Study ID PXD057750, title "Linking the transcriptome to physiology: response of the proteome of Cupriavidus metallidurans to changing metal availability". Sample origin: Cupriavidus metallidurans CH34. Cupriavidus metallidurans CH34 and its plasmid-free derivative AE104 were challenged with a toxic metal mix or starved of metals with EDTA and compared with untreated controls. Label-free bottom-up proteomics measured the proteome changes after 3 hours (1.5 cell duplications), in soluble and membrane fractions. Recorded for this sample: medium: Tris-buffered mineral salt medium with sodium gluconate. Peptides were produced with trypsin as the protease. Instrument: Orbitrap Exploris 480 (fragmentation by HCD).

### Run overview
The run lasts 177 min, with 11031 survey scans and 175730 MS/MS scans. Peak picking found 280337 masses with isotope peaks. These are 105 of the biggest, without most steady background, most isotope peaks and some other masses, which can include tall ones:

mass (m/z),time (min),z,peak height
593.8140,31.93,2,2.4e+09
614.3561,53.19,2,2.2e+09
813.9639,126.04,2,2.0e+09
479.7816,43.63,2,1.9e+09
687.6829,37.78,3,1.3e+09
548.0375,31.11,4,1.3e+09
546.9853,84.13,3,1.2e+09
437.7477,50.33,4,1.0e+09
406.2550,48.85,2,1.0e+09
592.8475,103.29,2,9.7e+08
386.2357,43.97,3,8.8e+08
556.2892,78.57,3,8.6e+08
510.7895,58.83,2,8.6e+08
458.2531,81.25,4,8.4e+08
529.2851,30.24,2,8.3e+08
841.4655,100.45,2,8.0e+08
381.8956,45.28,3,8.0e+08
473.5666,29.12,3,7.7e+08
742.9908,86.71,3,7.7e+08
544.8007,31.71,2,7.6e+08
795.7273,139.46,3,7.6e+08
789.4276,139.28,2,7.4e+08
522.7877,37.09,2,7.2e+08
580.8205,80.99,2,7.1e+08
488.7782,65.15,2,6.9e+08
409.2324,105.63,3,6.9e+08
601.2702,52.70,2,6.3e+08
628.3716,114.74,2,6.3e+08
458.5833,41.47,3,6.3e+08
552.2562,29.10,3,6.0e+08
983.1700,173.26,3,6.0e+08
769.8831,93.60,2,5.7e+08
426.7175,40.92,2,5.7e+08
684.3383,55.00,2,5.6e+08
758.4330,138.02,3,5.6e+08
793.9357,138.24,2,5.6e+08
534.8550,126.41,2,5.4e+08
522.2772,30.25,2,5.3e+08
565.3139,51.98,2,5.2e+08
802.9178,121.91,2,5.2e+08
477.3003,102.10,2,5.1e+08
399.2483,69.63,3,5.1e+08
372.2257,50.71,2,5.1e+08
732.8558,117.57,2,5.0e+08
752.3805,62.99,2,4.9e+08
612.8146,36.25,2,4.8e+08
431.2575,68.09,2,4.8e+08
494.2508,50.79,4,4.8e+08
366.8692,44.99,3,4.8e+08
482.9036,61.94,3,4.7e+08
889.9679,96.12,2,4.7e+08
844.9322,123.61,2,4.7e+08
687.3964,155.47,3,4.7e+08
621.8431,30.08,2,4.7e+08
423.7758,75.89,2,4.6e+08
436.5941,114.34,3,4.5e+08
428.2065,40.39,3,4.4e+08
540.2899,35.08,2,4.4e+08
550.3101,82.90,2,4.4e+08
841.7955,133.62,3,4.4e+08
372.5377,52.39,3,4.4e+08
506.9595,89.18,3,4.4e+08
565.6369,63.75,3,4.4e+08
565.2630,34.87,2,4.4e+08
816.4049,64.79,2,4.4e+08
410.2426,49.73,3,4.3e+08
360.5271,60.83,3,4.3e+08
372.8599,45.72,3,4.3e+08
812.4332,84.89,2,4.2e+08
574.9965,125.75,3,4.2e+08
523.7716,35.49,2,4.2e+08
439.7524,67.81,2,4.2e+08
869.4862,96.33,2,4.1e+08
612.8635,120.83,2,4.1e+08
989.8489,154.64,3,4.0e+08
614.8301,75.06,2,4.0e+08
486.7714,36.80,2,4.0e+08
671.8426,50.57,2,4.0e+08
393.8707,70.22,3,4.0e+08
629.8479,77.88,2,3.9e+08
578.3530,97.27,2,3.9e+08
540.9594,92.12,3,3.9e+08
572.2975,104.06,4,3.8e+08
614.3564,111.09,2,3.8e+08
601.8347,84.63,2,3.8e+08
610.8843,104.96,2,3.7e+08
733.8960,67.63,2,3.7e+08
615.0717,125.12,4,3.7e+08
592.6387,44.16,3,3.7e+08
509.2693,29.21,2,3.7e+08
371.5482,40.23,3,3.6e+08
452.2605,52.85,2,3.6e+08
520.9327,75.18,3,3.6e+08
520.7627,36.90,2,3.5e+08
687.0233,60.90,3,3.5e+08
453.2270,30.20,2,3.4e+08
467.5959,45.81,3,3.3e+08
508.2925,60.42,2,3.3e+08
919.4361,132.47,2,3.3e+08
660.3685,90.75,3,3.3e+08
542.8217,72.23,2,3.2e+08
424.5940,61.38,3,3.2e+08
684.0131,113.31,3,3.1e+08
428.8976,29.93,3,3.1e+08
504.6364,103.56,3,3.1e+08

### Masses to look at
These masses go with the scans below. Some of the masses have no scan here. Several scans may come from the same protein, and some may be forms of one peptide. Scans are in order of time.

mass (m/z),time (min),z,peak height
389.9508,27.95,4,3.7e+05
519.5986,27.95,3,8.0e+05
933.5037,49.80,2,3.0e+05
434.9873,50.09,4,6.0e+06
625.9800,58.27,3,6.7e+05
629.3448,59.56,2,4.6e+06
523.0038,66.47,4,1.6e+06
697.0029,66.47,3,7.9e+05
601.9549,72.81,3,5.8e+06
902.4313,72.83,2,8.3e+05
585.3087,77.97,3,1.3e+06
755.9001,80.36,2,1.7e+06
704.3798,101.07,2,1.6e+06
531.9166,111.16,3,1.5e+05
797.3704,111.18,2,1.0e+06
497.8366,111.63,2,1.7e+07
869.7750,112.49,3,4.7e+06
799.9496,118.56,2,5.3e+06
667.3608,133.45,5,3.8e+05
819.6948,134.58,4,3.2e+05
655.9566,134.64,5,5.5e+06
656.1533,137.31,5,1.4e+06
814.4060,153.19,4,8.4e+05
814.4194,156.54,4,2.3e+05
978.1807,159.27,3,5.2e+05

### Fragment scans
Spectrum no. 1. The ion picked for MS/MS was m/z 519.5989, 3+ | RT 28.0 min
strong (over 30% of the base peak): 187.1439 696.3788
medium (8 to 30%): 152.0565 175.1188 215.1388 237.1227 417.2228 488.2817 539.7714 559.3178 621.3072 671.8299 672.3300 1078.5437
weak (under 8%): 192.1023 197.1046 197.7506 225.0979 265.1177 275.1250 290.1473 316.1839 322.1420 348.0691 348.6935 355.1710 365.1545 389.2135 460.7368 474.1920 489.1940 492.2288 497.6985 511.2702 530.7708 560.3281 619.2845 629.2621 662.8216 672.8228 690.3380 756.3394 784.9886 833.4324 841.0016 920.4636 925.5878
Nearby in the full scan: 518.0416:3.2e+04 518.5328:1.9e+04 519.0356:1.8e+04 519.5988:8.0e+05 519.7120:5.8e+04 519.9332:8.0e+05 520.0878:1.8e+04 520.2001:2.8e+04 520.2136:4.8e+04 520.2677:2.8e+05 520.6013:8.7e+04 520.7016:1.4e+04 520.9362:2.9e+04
Peptide: TLTYGTSHHAVVDR (prob. 99%)
Fragment ions:
  175.1188 y1
  187.1439 a2
  197.1046 internal SH-CO
  215.1388 b2
  225.0979 internal SH
  237.1227 internal TY-CO
  265.1177 internal TY
  275.1250 internal HH
  290.1473 y2
  316.1839 b3
  322.1420 internal TYG
  348.6935 y6++
  389.2135 y3
  417.2228 y7++
  460.7368 y8++
  488.2817 y4
  511.2702 y9++
  530.7708 y10-H2O++
  539.7714 y10++
  559.3178 y5
  621.3072 y11++
  662.8216 y12-H2O++
  671.8299 y12++
  672.3300 y12++ M+1
  696.3788 y6
  833.4324 y7
  920.4636 y8
  1078.5437 y10

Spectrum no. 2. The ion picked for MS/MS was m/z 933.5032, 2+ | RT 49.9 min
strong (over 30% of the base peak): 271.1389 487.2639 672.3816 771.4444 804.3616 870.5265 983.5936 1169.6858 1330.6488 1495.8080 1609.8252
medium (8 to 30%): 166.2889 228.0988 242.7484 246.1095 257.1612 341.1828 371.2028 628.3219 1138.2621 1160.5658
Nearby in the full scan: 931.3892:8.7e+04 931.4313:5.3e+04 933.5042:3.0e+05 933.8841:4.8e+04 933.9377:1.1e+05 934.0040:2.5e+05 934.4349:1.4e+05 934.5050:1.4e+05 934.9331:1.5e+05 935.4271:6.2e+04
Peptide: no peptide assigned

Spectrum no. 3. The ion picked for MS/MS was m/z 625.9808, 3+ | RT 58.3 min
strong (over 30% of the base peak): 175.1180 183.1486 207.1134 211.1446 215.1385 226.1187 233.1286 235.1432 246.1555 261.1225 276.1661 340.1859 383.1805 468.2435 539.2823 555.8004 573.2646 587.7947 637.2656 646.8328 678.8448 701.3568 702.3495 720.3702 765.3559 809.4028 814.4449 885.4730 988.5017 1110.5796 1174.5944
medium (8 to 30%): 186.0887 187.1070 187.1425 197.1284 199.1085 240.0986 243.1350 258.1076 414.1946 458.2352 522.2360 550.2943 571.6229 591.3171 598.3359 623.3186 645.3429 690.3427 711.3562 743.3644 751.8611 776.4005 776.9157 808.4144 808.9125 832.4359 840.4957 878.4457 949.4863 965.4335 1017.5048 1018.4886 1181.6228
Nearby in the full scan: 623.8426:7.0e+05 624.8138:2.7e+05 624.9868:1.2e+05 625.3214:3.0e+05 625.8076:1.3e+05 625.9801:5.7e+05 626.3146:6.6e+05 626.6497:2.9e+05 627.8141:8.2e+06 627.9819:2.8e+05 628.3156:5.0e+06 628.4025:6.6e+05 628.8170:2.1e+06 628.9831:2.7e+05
Peptide: YPLEQAPQALKDM[Oxidation]EAR (prob. 99%)
Fragment ions:
  175.1180 y1
  233.1286 a2
  246.1555 y2
  261.1225 b2
  340.1859 internal PLE
  383.1805 y6++
  458.2352 y4-CH4SO
  468.2435 internal PLEQ
  522.2360 y4
  539.2823 internal PLEQA
  555.8004 y10-CH4SO++
  573.2646 y5-CH4SO
  587.7947 y10++
  591.3171 y11-CH4SO++
  623.3186 y11++
  637.2656 y5
  678.8448 y12-NH3++
  701.3568 y6-CH4SO
  702.3495 b6
  743.3644 y13-NH3++
  751.8611 y13++
  765.3559 y6
  808.4144 y14++
  808.9125 y14++ M+1
  814.4449 y7-CH4SO
  878.4457 y7
  949.4863 y8
  1174.5944 y10

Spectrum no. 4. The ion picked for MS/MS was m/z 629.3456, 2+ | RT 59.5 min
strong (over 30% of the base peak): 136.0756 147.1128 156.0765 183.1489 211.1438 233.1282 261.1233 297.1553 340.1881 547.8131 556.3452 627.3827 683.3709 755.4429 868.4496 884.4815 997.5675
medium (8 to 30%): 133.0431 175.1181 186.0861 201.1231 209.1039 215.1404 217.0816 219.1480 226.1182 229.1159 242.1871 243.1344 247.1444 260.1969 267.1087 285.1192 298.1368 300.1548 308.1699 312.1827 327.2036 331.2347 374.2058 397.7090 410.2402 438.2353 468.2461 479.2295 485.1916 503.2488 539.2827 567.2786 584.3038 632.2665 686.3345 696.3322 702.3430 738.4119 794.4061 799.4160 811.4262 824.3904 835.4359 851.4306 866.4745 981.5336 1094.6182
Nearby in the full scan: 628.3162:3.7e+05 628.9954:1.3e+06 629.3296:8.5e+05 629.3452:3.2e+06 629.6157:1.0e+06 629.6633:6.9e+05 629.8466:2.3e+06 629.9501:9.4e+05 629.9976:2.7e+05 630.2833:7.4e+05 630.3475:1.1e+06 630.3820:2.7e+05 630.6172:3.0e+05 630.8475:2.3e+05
Against scan 3, this peptide measures about 618.24 Da lighter. The peaks in common include scan 3's b2 and b6. Shifted by that mass: that scan's y6 to 147.1128 (y1 here), y7 to 260.1969 (y2 here), y8 to 331.2347 (y3 here), y10 to 556.3452 (y5 here).
Peptide: YPLEQAPQALK (prob. 99%)
Fragment ions:
  136.0756 immonium Y
  147.1128 y1
  183.1489 internal PL-CO
  211.1438 internal PL
  215.1404 internal LE-CO
  226.1182 internal PQ
  233.1282 a2
  242.1871 y2-H2O
  243.1344 internal LE
  260.1969 y2
  261.1233 b2
  297.1553 internal QAP
  331.2347 y3
  340.1881 internal PLE
  374.2058 b3
  410.2402 internal PQAL
  468.2461 internal PLEQ
  503.2488 b4
  539.2827 internal PLEQA
  547.8131 y10++
  556.3452 y5
  627.3827 y6
  702.3430 b6
  738.4119 y7-NH3
  755.4429 y7
  866.4745 y8-H2O
  884.4815 y8
  997.5675 y9
  1094.6182 y10

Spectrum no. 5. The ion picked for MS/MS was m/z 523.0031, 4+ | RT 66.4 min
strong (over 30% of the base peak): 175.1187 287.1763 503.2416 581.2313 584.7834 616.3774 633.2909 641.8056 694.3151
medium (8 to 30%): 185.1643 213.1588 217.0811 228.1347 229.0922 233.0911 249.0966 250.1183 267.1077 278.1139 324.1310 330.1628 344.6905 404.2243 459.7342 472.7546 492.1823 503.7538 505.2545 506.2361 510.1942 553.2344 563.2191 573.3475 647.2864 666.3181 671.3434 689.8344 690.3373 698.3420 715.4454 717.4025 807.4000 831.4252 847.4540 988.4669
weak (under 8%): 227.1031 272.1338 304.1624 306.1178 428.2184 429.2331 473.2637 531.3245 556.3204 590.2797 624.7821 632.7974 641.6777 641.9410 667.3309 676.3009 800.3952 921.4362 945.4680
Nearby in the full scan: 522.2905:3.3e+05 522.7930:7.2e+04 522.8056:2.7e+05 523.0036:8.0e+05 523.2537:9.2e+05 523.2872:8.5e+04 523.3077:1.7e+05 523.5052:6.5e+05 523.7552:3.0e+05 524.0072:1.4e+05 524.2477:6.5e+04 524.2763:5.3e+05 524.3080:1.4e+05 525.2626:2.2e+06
Peptide: EHGADALINYSTEDLRER (prob. 99%)
Fragment ions:
  175.1187 y1
  228.1347 internal IN
  249.0966 b2-H2O
  250.1183 internal NY-CO
  267.1077 b2
  278.1139 internal NY
  287.1763 y4++
  304.1624 y2
  306.1178 b3-H2O
  324.1310 b3
  344.6905 y5++
  459.7342 y7++
  492.1823 b5-H2O
  510.1942 b5
  553.2344 a6
  556.3204 y4-NH3
  563.2191 b6-H2O
  573.3475 y4
  581.2313 b6
  584.7834 y9++
  632.7974 y10-H2O++
  633.2909 y10-NH3++
  641.8056 y10++
  666.3181 a7
  671.3434 y5-NH3
  676.3009 b7-H2O
  689.8344 y11-NH3++
  694.3151 b7
  698.3420 y11++
  800.3952 y6-NH3
  807.4000 b8
  921.4362 b9
  988.4669 y8-NH3
Probable co-eluting peptide: TDIVIVSAAR, charge 2, m/z 522.81; its peaks: b2 217.0811, y4 404.2243, b4 429.2331, y6 616.3774, y7 715.4454

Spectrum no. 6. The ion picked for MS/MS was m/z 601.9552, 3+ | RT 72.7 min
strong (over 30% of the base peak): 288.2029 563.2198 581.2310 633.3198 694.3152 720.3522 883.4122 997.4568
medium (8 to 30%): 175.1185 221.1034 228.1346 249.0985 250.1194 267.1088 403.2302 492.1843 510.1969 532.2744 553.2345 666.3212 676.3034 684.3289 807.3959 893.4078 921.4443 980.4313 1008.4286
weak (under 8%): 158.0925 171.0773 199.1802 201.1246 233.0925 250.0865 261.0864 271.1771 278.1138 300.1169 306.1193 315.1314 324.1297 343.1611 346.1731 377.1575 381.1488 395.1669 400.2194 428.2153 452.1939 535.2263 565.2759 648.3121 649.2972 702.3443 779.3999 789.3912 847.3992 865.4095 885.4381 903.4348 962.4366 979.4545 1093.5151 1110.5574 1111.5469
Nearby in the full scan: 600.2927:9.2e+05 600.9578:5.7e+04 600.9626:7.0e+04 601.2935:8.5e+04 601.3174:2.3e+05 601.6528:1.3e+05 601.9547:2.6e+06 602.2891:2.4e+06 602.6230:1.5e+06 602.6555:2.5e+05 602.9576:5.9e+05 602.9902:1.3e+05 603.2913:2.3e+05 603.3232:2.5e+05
Against scan 5, this peptide measures about 285.14 Da lighter. The peaks in common include that scan's b2, b3, b5, b6, b7, b8, b9 and y1. Moved by the same mass: scan 5's y4 to 288.2029 (y2 here).
Peptide: EHGADALINYSTEDLR (prob. 99%)
Fragment ions:
  158.0925 y1-NH3
  175.1185 y1
  228.1346 internal IN
  249.0985 b2-H2O
  250.1194 internal NY-CO
  267.1088 b2
  271.1771 y2-NH3
  278.1138 internal NY
  288.2029 y2
  306.1193 b3-H2O
  315.1314 internal GADA
  324.1297 b3
  377.1575 b4-H2O
  381.1488 internal HGAD
  395.1669 b4
  403.2302 y3
  492.1843 b5-H2O
  510.1969 b5
  532.2744 y4
  553.2345 a6
  563.2198 b6-H2O
  581.2310 b6
  633.3198 y5
  666.3212 a7
  676.3034 b7-H2O
  694.3152 b7
  702.3443 y6-H2O
  720.3522 y6
  779.3999 a8
  789.3912 b8-H2O
  807.3959 b8
  865.4095 y7-H2O
  883.4122 y7
  903.4348 b9-H2O
  921.4443 b9
  979.4545 y8-H2O
  980.4313 y8-NH3
  997.4568 y8
  1093.5151 y9-NH3

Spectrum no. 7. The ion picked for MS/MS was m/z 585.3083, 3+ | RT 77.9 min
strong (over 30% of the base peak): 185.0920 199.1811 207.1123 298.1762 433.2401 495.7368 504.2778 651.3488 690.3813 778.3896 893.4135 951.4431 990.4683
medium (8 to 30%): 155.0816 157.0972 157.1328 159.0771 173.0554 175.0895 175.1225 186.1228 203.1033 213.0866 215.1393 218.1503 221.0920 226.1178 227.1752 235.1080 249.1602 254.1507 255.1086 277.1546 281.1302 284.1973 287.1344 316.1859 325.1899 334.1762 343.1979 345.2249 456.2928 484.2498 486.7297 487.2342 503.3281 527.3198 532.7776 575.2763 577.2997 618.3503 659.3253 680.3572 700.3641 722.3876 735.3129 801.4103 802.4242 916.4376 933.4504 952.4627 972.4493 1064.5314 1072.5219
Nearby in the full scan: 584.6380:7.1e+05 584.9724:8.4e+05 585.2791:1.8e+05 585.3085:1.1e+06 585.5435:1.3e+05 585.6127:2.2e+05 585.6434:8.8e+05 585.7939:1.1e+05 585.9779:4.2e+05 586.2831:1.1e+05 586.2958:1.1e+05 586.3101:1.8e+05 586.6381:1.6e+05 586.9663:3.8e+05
Peptide: DKVIAYLGN[Deamidated]GAFASQAK (prob. 90%)
Fragment ions:
  218.1503 y2
  226.1178 b2-H2O
  284.1973 internal VIA
  287.1344 internal ASQ
  325.1899 b3-H2O
  334.1762 internal YLG
  343.1979 b3
  433.2401 y4
  504.2778 y5
  527.3198 b5
  532.7776 y11++
  651.3488 y6
  690.3813 b6
  722.3876 y7
  933.4504 y10-H2O
  951.4431 y10
  1064.5314 y11

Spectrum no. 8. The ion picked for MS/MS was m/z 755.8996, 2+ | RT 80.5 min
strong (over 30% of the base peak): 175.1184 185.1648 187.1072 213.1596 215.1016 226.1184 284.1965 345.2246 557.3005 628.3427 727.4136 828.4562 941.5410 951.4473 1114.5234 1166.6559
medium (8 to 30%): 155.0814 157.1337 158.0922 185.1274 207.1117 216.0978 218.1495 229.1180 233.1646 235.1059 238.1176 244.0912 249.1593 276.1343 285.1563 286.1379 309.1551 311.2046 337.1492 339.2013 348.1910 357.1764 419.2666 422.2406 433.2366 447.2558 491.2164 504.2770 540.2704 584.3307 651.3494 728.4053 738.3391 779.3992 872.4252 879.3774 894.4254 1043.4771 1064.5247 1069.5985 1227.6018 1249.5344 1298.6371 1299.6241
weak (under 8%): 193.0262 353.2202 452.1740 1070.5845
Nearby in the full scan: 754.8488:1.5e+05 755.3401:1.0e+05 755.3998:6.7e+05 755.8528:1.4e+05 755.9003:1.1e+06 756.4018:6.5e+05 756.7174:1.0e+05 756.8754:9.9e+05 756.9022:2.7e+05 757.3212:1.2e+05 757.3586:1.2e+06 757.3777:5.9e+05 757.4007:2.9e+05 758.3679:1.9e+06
Against scan 7, the neutral mass is about 243.12 Da lighter. Recurring here: scan 7's y2, y4, y5, y6, y10 and y11. Moved by the same mass: scan 7's b5 to 284.1965 (b3 here), b6 to 447.2558 (b4 here).
Peptide: VIAYLGN[Deamidated]GAFASQAK (prob. 99%)
Fragment ions:
  185.1648 a2
  213.1596 b2
  218.1495 y2
  244.0912 internal N[Deamidated]GA
  276.1343 internal GAF
  284.1965 b3
  286.1379 internal LGN[Deamidated]
  348.1910 internal IAY
  419.2666 a4
  433.2366 y4
  447.2558 b4
  504.2770 y5
  651.3494 y6
  779.3992 y8
  894.4254 y9
  951.4473 y10
  1064.5247 y11
  1227.6018 y12
  1298.6371 y13

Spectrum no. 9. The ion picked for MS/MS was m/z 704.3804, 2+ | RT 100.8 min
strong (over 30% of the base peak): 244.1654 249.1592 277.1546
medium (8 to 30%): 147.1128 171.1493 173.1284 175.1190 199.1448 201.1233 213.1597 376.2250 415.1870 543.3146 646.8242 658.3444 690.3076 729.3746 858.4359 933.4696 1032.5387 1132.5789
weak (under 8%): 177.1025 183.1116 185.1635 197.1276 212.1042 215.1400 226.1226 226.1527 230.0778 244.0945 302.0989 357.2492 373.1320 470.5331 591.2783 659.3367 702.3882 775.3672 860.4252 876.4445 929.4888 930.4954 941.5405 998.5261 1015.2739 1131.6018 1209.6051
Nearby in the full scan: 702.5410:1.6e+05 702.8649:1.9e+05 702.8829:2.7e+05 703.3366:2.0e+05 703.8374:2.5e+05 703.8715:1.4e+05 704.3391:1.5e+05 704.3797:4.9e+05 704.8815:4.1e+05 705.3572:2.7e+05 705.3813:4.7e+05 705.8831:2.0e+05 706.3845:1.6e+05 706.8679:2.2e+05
Peptide: YLVVGFAN[Deamidated]GEIPK (prob. 99%)
Fragment ions:
  147.1128 y1
  171.1493 internal VV-CO
  185.1635 internal LV-CO
  199.1448 internal VV
  213.1597 internal LV
  226.1527 y2-H2O
  244.0945 internal AN[Deamidated]G
  244.1654 y2
  249.1592 a2
  277.1546 b2
  302.0989 internal N[Deamidated]GE
  357.2492 y3
  376.2250 b3
  543.3146 y5
  658.3444 y6
  729.3746 y7
  858.4359 y8-H2O
  876.4445 y8
  933.4696 y9
  1032.5387 y10
  1131.6018 y11

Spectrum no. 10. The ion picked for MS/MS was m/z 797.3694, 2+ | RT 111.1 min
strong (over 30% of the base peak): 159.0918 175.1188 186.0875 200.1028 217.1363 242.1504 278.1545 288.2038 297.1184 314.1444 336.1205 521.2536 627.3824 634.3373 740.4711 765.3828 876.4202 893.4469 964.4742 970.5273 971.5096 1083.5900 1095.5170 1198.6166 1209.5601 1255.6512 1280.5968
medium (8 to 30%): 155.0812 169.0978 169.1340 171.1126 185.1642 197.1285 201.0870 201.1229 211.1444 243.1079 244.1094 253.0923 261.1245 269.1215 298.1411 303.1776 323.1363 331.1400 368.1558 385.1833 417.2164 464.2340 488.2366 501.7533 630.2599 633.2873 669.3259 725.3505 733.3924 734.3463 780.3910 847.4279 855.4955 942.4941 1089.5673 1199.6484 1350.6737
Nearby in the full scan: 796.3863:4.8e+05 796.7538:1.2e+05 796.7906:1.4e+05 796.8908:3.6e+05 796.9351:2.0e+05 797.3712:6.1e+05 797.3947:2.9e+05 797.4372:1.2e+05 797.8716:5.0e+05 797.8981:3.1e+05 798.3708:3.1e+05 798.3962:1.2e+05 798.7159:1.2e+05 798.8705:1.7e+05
Peptide: ANQANMAQMLGWMK (prob. 99%)
Fragment ions:
  159.0918 immonium W
  186.0875 b2
  261.1245 y2-NH3
  278.1545 y2
  297.1184 b3-NH3
  314.1444 b3
  368.1558 b4-NH3
  385.1833 b4
  464.2340 y3
  488.2366 internal MLGW
  521.2536 y4
  630.2599 b6
  634.3373 y5
  765.3828 y6
  876.4202 y7-NH3
  893.4469 y7
  964.4742 y8
  1095.5170 y9
  1209.5601 y10
  1280.5968 y11

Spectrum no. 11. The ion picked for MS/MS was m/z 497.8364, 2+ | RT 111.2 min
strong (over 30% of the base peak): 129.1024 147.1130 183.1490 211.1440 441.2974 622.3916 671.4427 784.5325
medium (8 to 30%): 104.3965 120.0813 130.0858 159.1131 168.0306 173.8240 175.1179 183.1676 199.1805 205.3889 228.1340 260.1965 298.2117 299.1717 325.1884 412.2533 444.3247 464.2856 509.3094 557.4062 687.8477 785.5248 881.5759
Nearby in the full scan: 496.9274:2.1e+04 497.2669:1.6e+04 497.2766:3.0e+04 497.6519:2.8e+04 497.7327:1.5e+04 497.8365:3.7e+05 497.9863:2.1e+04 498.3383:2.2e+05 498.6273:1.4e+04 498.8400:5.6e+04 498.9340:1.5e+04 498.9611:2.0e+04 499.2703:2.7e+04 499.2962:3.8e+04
Peptide: IPLNLALLK (prob. 99%)
Fragment ions:
  129.1024 y1-H2O
  130.0858 y1-NH3
  147.1130 y1
  183.1490 a2
  211.1440 b2
  228.1340 internal LN
  260.1965 y2
  298.2117 internal LAL
  299.1717 internal NLA
  325.1884 internal PLN
  412.2533 internal LNLA
  441.2974 y8++
  444.3247 y4
  509.3094 internal PLNLA
  557.4062 y5
  622.3916 b6
  671.4427 y6
  784.5325 y7
  881.5759 y8

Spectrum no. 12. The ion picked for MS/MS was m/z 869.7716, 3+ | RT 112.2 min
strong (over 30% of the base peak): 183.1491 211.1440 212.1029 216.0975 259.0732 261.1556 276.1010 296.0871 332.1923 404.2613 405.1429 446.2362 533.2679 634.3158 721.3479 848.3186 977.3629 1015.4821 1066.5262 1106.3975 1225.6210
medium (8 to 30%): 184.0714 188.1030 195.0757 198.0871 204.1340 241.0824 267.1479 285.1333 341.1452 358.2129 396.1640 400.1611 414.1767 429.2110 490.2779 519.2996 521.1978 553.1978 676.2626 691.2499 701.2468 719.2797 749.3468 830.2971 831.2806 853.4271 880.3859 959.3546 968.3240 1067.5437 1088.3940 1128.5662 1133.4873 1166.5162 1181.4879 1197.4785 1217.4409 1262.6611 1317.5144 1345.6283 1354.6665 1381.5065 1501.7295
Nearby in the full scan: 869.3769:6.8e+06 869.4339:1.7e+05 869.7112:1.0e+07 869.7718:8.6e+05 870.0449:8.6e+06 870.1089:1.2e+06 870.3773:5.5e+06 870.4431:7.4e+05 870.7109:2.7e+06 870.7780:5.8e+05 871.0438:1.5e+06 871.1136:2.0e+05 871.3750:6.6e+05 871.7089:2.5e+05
Peptide: ALTDGKGPDVIYDPVGGVYAEPAFR (prob. 55%)
Fragment ions:
  490.2779 y4
  853.4271 y7
  1066.5262 y10
  1262.6611 y12
Probable co-eluting peptide: M[Oxidation]QEEGDFDHFEPIFFSTSNAGGK, charge 3, m/z 869.38; its peaks: y2 204.1340, y3 261.1556, b2 276.1010, y4 332.1923, b3 405.1429, y5 446.2362, y6 533.2679, y7 634.3158, y8 721.3479, b8 968.3240, y10 1015.4821, y11 1128.5662, y12 1225.6210, y13 1354.6665, b11 1381.5065, y14 1501.7295

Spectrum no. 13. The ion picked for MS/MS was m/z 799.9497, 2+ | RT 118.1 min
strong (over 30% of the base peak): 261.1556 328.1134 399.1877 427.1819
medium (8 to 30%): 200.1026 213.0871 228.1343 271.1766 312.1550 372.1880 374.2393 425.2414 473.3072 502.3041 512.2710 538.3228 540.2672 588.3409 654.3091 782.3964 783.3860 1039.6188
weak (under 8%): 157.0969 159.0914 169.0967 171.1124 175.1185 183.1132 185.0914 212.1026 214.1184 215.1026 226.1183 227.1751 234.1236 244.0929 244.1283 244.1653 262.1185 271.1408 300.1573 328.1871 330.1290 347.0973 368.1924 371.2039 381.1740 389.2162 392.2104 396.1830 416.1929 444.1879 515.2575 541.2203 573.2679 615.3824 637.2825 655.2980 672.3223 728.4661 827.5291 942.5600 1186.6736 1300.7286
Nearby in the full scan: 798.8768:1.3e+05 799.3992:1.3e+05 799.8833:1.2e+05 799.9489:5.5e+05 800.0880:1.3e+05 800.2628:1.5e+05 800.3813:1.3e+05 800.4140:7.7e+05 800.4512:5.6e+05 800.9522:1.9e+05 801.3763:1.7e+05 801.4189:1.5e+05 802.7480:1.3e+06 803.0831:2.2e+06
Peptide: AAGVNFPDVLIIQNK (prob. 99%)
Fragment ions:
  200.1026 b3
  228.1343 internal AGV
  244.1283 y2-NH3
  261.1556 y2
  271.1408 internal GVN
  312.1550 internal PDV
  328.1871 internal DVL
  371.2039 y3-H2O
  372.1880 y3-NH3
  389.2162 y3
  396.1830 b5-NH3
  425.2414 internal PDVL
  502.3041 y4
  538.3228 internal PDVLI
  615.3824 y5
  728.4661 y6
  827.5291 y7
  942.5600 y8
  1039.6188 y9
  1186.6736 y10
  1300.7286 y11

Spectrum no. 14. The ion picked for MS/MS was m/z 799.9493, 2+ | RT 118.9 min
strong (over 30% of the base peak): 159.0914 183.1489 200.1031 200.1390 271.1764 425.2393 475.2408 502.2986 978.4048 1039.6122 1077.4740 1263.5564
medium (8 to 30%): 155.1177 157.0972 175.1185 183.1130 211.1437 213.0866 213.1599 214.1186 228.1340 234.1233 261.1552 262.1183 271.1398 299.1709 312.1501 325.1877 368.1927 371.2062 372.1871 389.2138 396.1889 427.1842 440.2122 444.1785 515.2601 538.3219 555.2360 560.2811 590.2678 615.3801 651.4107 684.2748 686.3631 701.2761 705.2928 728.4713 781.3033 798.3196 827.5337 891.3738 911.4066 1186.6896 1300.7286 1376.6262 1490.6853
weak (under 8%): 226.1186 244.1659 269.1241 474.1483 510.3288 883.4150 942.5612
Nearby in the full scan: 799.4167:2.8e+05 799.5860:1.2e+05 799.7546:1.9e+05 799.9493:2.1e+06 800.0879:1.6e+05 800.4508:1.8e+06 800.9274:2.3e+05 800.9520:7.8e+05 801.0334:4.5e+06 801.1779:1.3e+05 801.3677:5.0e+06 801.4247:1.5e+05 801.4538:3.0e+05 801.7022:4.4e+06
Same precursor as scan 13. The peaks in common include scan 13's y4, y5, y6, y7, y8, y9, y10 and y11.
Peptide: AAGVNFPDVLIIQNK (prob. 99%)
Fragment ions:
  200.1031 b3
  228.1340 internal AGV
  261.1552 y2
  271.1398 internal GVN
  271.1764 a4
  299.1709 b4
  371.2062 y3-H2O
  372.1871 y3-NH3
  389.2138 y3
  396.1889 b5-NH3
  425.2393 internal PDVL
  502.2986 y4
  538.3219 internal PDVLI
  560.2811 b6
  615.3801 y5
  651.4107 internal PDVLII
  728.4713 y6
  827.5337 y7
  942.5612 y8
  1039.6122 y9
  1186.6896 y10
  1300.7286 y11

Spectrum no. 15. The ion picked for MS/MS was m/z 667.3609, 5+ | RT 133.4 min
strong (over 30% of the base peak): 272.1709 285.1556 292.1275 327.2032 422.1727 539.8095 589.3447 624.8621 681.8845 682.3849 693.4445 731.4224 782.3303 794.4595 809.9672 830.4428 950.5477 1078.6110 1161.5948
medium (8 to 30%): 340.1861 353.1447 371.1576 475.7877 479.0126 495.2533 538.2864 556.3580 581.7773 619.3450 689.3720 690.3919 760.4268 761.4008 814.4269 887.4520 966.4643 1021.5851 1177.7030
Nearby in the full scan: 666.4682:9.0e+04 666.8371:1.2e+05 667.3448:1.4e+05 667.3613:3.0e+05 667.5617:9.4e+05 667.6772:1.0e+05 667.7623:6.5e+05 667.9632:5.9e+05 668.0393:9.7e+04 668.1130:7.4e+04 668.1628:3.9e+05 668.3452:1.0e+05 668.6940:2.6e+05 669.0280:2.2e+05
Peptide: YQAKPELPFSPGSELAGVVNAVGAGVTHVK[Carbamidomethyl]PR (prob. 35%)
Fragment ions:
  272.1709 y2
  285.1556 internal VNA
  292.1275 b2
  327.2032 internal AGVV
  340.1861 internal PEL
  371.1576 internal PGSE
  475.7877 y8++
  539.8095 y10++
  556.3580 y4
  589.3447 y11++
  624.8621 y12++
  681.8845 y13++
  682.3849 y13++ M+1
  731.4224 y14++
  794.4595 y6
  830.4428 b7
  950.5477 y8
  1021.5851 y9
  1078.6110 y10
  1161.5948 b10

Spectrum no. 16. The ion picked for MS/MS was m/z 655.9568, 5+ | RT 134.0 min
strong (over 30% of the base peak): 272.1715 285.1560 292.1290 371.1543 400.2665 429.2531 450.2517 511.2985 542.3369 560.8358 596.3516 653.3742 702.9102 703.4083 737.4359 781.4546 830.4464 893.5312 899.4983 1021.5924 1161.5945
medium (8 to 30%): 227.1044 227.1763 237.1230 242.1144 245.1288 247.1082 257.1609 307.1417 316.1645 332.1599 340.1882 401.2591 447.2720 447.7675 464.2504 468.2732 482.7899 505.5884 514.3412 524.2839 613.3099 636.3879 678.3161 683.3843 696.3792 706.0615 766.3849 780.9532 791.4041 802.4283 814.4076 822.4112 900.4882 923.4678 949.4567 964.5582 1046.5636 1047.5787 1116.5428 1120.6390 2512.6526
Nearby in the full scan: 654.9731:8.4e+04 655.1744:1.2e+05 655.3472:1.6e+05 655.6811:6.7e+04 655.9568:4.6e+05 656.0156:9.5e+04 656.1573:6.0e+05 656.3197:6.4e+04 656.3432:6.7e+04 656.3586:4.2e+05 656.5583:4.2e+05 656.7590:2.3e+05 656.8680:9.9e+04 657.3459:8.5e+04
Peptide: YQAKPELPFSPGSELAGVVNAVGAGVTHVKPR (prob. 99%)
Fragment ions:
  227.1044 internal PE
  242.1144 internal SPG
  245.1288 internal PF
  272.1715 y2
  285.1560 internal VNA
  292.1290 b2
  332.1599 internal PFS
  340.1882 internal PEL
  371.1543 internal PGSE
  400.2665 y3
  447.2720 y8++
  464.2504 b8++
  482.7899 y9++
  511.2985 y10++
  560.8358 y11++
  596.3516 y12++
  636.3879 y5
  653.3742 y13++
  702.9102 y14++
  703.4083 y14++ M+1
  737.4359 y6
  766.3849 b14++
  780.9532 y16++
  781.4546 y16++ M+1
  814.4076 b15-NH3++
  830.4464 b7
  893.5312 y8
  964.5582 y9
  1021.5924 y10
  1161.5945 b10

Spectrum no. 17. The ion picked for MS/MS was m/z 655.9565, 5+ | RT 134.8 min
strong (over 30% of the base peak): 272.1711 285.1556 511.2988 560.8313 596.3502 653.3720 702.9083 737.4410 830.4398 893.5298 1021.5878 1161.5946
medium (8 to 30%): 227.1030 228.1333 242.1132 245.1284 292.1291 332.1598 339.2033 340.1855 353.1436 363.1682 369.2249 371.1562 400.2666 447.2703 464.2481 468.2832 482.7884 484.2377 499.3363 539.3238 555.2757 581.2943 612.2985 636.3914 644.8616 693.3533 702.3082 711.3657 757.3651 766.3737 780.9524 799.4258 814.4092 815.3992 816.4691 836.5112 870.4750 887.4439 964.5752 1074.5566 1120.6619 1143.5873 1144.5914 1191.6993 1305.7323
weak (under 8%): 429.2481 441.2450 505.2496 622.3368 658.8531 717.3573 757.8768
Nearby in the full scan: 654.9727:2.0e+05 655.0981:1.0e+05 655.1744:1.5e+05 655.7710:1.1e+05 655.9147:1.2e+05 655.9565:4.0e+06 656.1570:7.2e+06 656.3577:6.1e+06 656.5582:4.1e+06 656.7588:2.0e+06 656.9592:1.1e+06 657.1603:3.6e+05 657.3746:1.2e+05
Same precursor as scan 16. Shared peaks include that scan's y9++, y10, y10++, y11++, y12++, y13++, y14++ and y16++.
Peptide: YQAKPELPFSPGSELAGVVNAVGAGVTHVKPR (prob. 99%)
Fragment ions:
  227.1030 internal PE
  228.1333 internal AGV
  242.1132 internal SPG
  245.1284 internal PF
  272.1711 y2
  285.1556 internal VNA
  292.1291 b2
  332.1598 internal PFS
  340.1855 internal PEL
  363.1682 b3
  369.2249 y6++
  371.1562 internal PGSE
  400.2666 y3
  447.2703 y8++
  464.2481 b8++
  468.2832 internal KPEL
  482.7884 y9++
  484.2377 internal PGSEL
  499.3363 y4
  511.2988 y10++
  555.2757 internal PGSELA
  560.8313 y11++
  581.2943 b10++
  596.3502 y12++
  636.3914 y5
  644.8616 y13-NH3++
  653.3720 y13++
  702.9083 y14++
  717.3573 b6
  737.4410 y6
  757.3651 b14-H2O++
  766.3737 b14++
  780.9524 y16++
  814.4092 b15-NH3++
  816.4691 y17++
  830.4398 b7
  836.5112 y7
  893.5298 y8
  964.5752 y9
  1021.5878 y10
  1074.5566 b9
  1120.6619 y11
  1143.5873 b10-H2O
  1144.5914 b10-H2O M+1
  1161.5946 b10
  1191.6993 y12
  1305.7323 y13

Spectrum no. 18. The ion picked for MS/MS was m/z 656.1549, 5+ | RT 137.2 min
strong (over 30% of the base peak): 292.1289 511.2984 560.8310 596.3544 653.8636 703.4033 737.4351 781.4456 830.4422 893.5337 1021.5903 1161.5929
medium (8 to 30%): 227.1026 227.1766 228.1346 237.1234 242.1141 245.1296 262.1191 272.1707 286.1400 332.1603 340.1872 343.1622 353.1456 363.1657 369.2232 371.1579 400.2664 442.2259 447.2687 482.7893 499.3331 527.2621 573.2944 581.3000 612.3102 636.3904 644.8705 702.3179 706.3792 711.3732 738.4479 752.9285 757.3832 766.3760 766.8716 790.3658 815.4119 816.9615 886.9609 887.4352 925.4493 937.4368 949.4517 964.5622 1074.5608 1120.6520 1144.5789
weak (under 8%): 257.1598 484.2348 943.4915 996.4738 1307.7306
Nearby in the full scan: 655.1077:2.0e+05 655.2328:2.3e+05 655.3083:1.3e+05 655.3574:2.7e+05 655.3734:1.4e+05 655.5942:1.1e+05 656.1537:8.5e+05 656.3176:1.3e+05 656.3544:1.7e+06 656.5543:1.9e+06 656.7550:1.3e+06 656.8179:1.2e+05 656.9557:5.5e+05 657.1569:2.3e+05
Compared with scan 16, this peptide measures about 0.99 Da heavier. Shared peaks include that scan's y8, y8++, y9, y9++, y10, y10++, y11++ and y12++. Moved by the same mass, divided by the ion's charge: that scan's y13++ to 653.8636, y14++ to 703.4033, y16++ to 781.4456.
Peptide: YQAKPELPFSPGSELAGVVN[Deamidated]AVGAGVTHVKPR (prob. 98%)
Fragment ions:
  227.1026 internal PE
  228.1346 internal AGV
  242.1141 internal SPG
  245.1296 internal PF
  272.1707 y2
  286.1400 internal VN[Deamidated]A
  292.1289 b2
  332.1603 internal PFS
  340.1872 internal PEL
  343.1622 internal N[Deamidated]AVG
  363.1657 b3
  369.2232 y6++
  371.1579 internal PGSE
  400.2664 y3
  447.2687 y8++
  482.7893 y9++
  499.3331 y4
  511.2984 y10++
  560.8310 y11++
  581.3000 b10++
  596.3544 y12++
  636.3904 y5
  644.8705 y13-H2O++
  653.8636 y13++
  703.4033 y14++
  737.4351 y6
  752.9285 y15++
  766.3760 b14++
  766.8716 b14++ M+1
  781.4456 y16++
  816.9615 y17++
  830.4422 b7
  886.9609 b17++
  893.5337 y8
  964.5622 y9
  1021.5903 y10
  1074.5608 b9
  1120.6520 y11
  1144.5789 b10-NH3
  1161.5929 b10

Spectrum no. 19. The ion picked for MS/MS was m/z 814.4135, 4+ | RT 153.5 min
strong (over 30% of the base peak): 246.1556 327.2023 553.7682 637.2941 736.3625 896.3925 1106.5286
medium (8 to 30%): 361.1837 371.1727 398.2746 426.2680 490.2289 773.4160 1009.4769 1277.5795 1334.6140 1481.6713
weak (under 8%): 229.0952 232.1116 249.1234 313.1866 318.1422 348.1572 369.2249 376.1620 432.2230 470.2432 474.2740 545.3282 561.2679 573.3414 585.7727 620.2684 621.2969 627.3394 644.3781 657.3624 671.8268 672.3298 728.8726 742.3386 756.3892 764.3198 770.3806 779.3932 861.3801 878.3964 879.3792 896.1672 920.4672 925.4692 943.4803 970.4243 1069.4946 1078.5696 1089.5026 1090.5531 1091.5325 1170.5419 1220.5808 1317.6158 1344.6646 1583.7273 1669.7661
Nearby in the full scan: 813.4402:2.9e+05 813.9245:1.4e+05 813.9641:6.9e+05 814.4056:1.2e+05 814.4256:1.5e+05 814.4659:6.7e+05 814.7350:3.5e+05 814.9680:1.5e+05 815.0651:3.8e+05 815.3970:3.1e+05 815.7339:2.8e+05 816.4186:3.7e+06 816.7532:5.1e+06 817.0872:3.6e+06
Compared with scan 1, this peptide measures about 1697.85 Da heavier. Recurring here: scan 1's y8, y11++ and y12++.
Peptide: AVVPMPPGIDFDVAAAFTLTYGTSHHAVVDR (prob. 60%)
Fragment ions:
  621.2969 y11++
  671.8268 y12++
  672.3298 y12++ M+1
  770.3806 y14-NH3++
  920.4672 y8
Probable co-eluting peptide: IVNVFAESTFGGNPLC[Carbamidomethyl]VFEDAR, charge 3, m/z 814.73; its peaks: y2 246.1556, b3 327.2023, y3 361.1837, b4 426.2680, y4 490.2289, b5 573.3414, y5 637.2941, b6 644.3781, y6 736.3625, b7 773.4160, y7 896.3925, y8 1009.4769, y9 1106.5286, y10 1220.5808, y12 1334.6140, y15 1669.7661

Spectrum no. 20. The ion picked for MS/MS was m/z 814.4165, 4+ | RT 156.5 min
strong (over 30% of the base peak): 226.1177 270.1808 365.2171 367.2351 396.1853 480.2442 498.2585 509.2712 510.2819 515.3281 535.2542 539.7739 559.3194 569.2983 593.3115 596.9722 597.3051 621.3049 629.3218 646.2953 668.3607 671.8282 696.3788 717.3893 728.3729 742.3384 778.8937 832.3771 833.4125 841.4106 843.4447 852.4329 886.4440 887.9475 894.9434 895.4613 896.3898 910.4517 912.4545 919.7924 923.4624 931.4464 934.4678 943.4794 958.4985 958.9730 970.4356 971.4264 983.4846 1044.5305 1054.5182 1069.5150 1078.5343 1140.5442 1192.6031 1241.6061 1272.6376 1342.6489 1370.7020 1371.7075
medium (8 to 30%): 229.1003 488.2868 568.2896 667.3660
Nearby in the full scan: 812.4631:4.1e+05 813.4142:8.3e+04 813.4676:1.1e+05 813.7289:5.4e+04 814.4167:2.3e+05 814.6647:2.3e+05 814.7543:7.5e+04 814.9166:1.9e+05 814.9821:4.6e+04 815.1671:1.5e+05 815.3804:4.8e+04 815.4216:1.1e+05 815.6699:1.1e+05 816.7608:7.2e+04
Relative to scan 1, this peptide measures about 1697.86 Da heavier. Shared peaks include scan 1's y4, y5, y6, y10, y10++, y11++ and y12++.
Peptide: AVVPMPPGIDFDVAAAFTLTYGTSHHAVVDR (prob. 99%)
Fragment ions:
  270.1808 b3
  365.2171 internal PPGI
  367.2351 b4
  480.2442 internal PPGID
  488.2868 y4
  539.7739 y10++
  559.3194 y5
  593.3115 internal PMPPGI
  621.3049 y11++
  671.8282 y12++
  696.3788 y6
  728.3729 y13++
  778.8937 y14++
  852.4329 y15++
  887.9475 y16++
  919.7924 y26+++
  923.4624 y17++
  1078.5343 y10
  1241.6061 y11
  1342.6489 y12

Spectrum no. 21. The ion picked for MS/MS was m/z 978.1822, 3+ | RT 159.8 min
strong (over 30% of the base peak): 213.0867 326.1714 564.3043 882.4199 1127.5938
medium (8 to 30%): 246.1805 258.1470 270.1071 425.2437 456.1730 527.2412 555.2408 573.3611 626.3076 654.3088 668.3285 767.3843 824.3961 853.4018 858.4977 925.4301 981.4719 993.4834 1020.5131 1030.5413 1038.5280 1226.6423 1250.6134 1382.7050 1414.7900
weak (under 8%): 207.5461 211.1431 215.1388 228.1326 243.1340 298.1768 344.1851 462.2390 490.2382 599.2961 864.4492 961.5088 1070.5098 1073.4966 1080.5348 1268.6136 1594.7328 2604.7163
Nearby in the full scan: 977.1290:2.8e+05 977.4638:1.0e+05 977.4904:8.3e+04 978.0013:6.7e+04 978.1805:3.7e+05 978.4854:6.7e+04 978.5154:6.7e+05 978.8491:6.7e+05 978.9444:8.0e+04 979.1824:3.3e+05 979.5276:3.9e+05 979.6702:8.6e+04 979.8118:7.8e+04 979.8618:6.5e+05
Peptide: AWGPPDSLTLETLPDLVPGDGEVVIDVK (prob. 90%)
Fragment ions:
  246.1805 y2
  270.1071 internal PGD
  326.1714 internal LPD
  344.1851 y3-NH3
  456.1730 internal PGDGE
  555.2408 internal PGDGEV
  564.3043 y11++
  573.3611 y5
  824.3961 b8
  858.4977 y8
  925.4301 b9
  1020.5131 b10-H2O
  1030.5413 y10
  1038.5280 b10
  1127.5938 y11
  1226.6423 y12
  1250.6134 b12-H2O
  1268.6136 b12

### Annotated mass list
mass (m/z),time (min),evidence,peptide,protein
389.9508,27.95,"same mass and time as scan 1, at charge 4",TLTYGTSHHAVVDR,NADPH:quinone oxidoreductase (Q1LLH8)
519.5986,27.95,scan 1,TLTYGTSHHAVVDR,NADPH:quinone oxidoreductase (Q1LLH8)
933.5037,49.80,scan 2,unknown,-
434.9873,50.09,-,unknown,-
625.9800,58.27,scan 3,YPLEQAPQALKDM[Oxidation]EAR,NADPH:quinone oxidoreductase (Q1LLH8)
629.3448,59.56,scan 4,YPLEQAPQALK,NADPH:quinone oxidoreductase (Q1LLH8)
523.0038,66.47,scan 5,EHGADALINYSTEDLRER,NADPH:quinone oxidoreductase (Q1LLH8)
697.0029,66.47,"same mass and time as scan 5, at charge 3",EHGADALINYSTEDLRER,NADPH:quinone oxidoreductase (Q1LLH8)
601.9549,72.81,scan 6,EHGADALINYSTEDLR,NADPH:quinone oxidoreductase (Q1LLH8)
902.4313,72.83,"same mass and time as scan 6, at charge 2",EHGADALINYSTEDLR,NADPH:quinone oxidoreductase (Q1LLH8)
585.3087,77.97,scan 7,DKVIAYLGN[Deamidated]GAFASQAK,NADPH:quinone oxidoreductase (Q1LLH8)
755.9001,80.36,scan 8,VIAYLGN[Deamidated]GAFASQAK,NADPH:quinone oxidoreductase (Q1LLH8)
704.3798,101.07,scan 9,YLVVGFAN[Deamidated]GEIPK,NADPH:quinone oxidoreductase (Q1LLH8)
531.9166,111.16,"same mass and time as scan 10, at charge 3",ANQANMAQMLGWMK,NADPH:quinone oxidoreductase (Q1LLH8)
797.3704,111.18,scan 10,ANQANMAQMLGWMK,NADPH:quinone oxidoreductase (Q1LLH8)
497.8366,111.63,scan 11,IPLNLALLK,NADPH:quinone oxidoreductase (Q1LLH8)
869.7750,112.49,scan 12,ALTDGKGPDVIYDPVGGVYAEPAFR (uncertain),"NADPH:quinone oxidoreductase (Q1LLH8), if the peptide is right"
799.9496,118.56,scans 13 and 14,AAGVNFPDVLIIQNK,NADPH:quinone oxidoreductase (Q1LLH8)
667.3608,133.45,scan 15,YQAKPELPFSPGSELAGVVNAVGAGVTHVK[Carbamidomethyl]PR (only a guess),"NADPH:quinone oxidoreductase (Q1LLH8), if the peptide is right"
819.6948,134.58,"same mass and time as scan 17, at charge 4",YQAKPELPFSPGSELAGVVNAVGAGVTHVKPR,NADPH:quinone oxidoreductase (Q1LLH8)
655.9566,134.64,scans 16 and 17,YQAKPELPFSPGSELAGVVNAVGAGVTHVKPR,NADPH:quinone oxidoreductase (Q1LLH8)
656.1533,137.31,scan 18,YQAKPELPFSPGSELAGVVN[Deamidated]AVGAGVTHVKPR,NADPH:quinone oxidoreductase (Q1LLH8)
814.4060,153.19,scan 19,AVVPMPPGIDFDVAAAFTLTYGTSHHAVVDR (uncertain),"NADPH:quinone oxidoreductase (Q1LLH8), if the peptide is right"
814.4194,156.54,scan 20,AVVPMPPGIDFDVAAAFTLTYGTSHHAVVDR,NADPH:quinone oxidoreductase (Q1LLH8)
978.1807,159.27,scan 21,AWGPPDSLTLETLPDLVPGDGEVVIDVK,NADPH:quinone oxidoreductase (Q1LLH8)

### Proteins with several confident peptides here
- Scans 1, 3, 4, 5, 6, 7, 8, 9, 10, 11, 13, 14, 16, 17, 18, 20 and 21: 14 peptides of NADPH:quinone oxidoreductase (Rmet_2119, Q1LLH8). These scans cover residues 45-136, 141-171, 219-236, 271-292, 311-324 and 336-351 of its 361 residues. Scans 12, 15 and 19 may belong here too.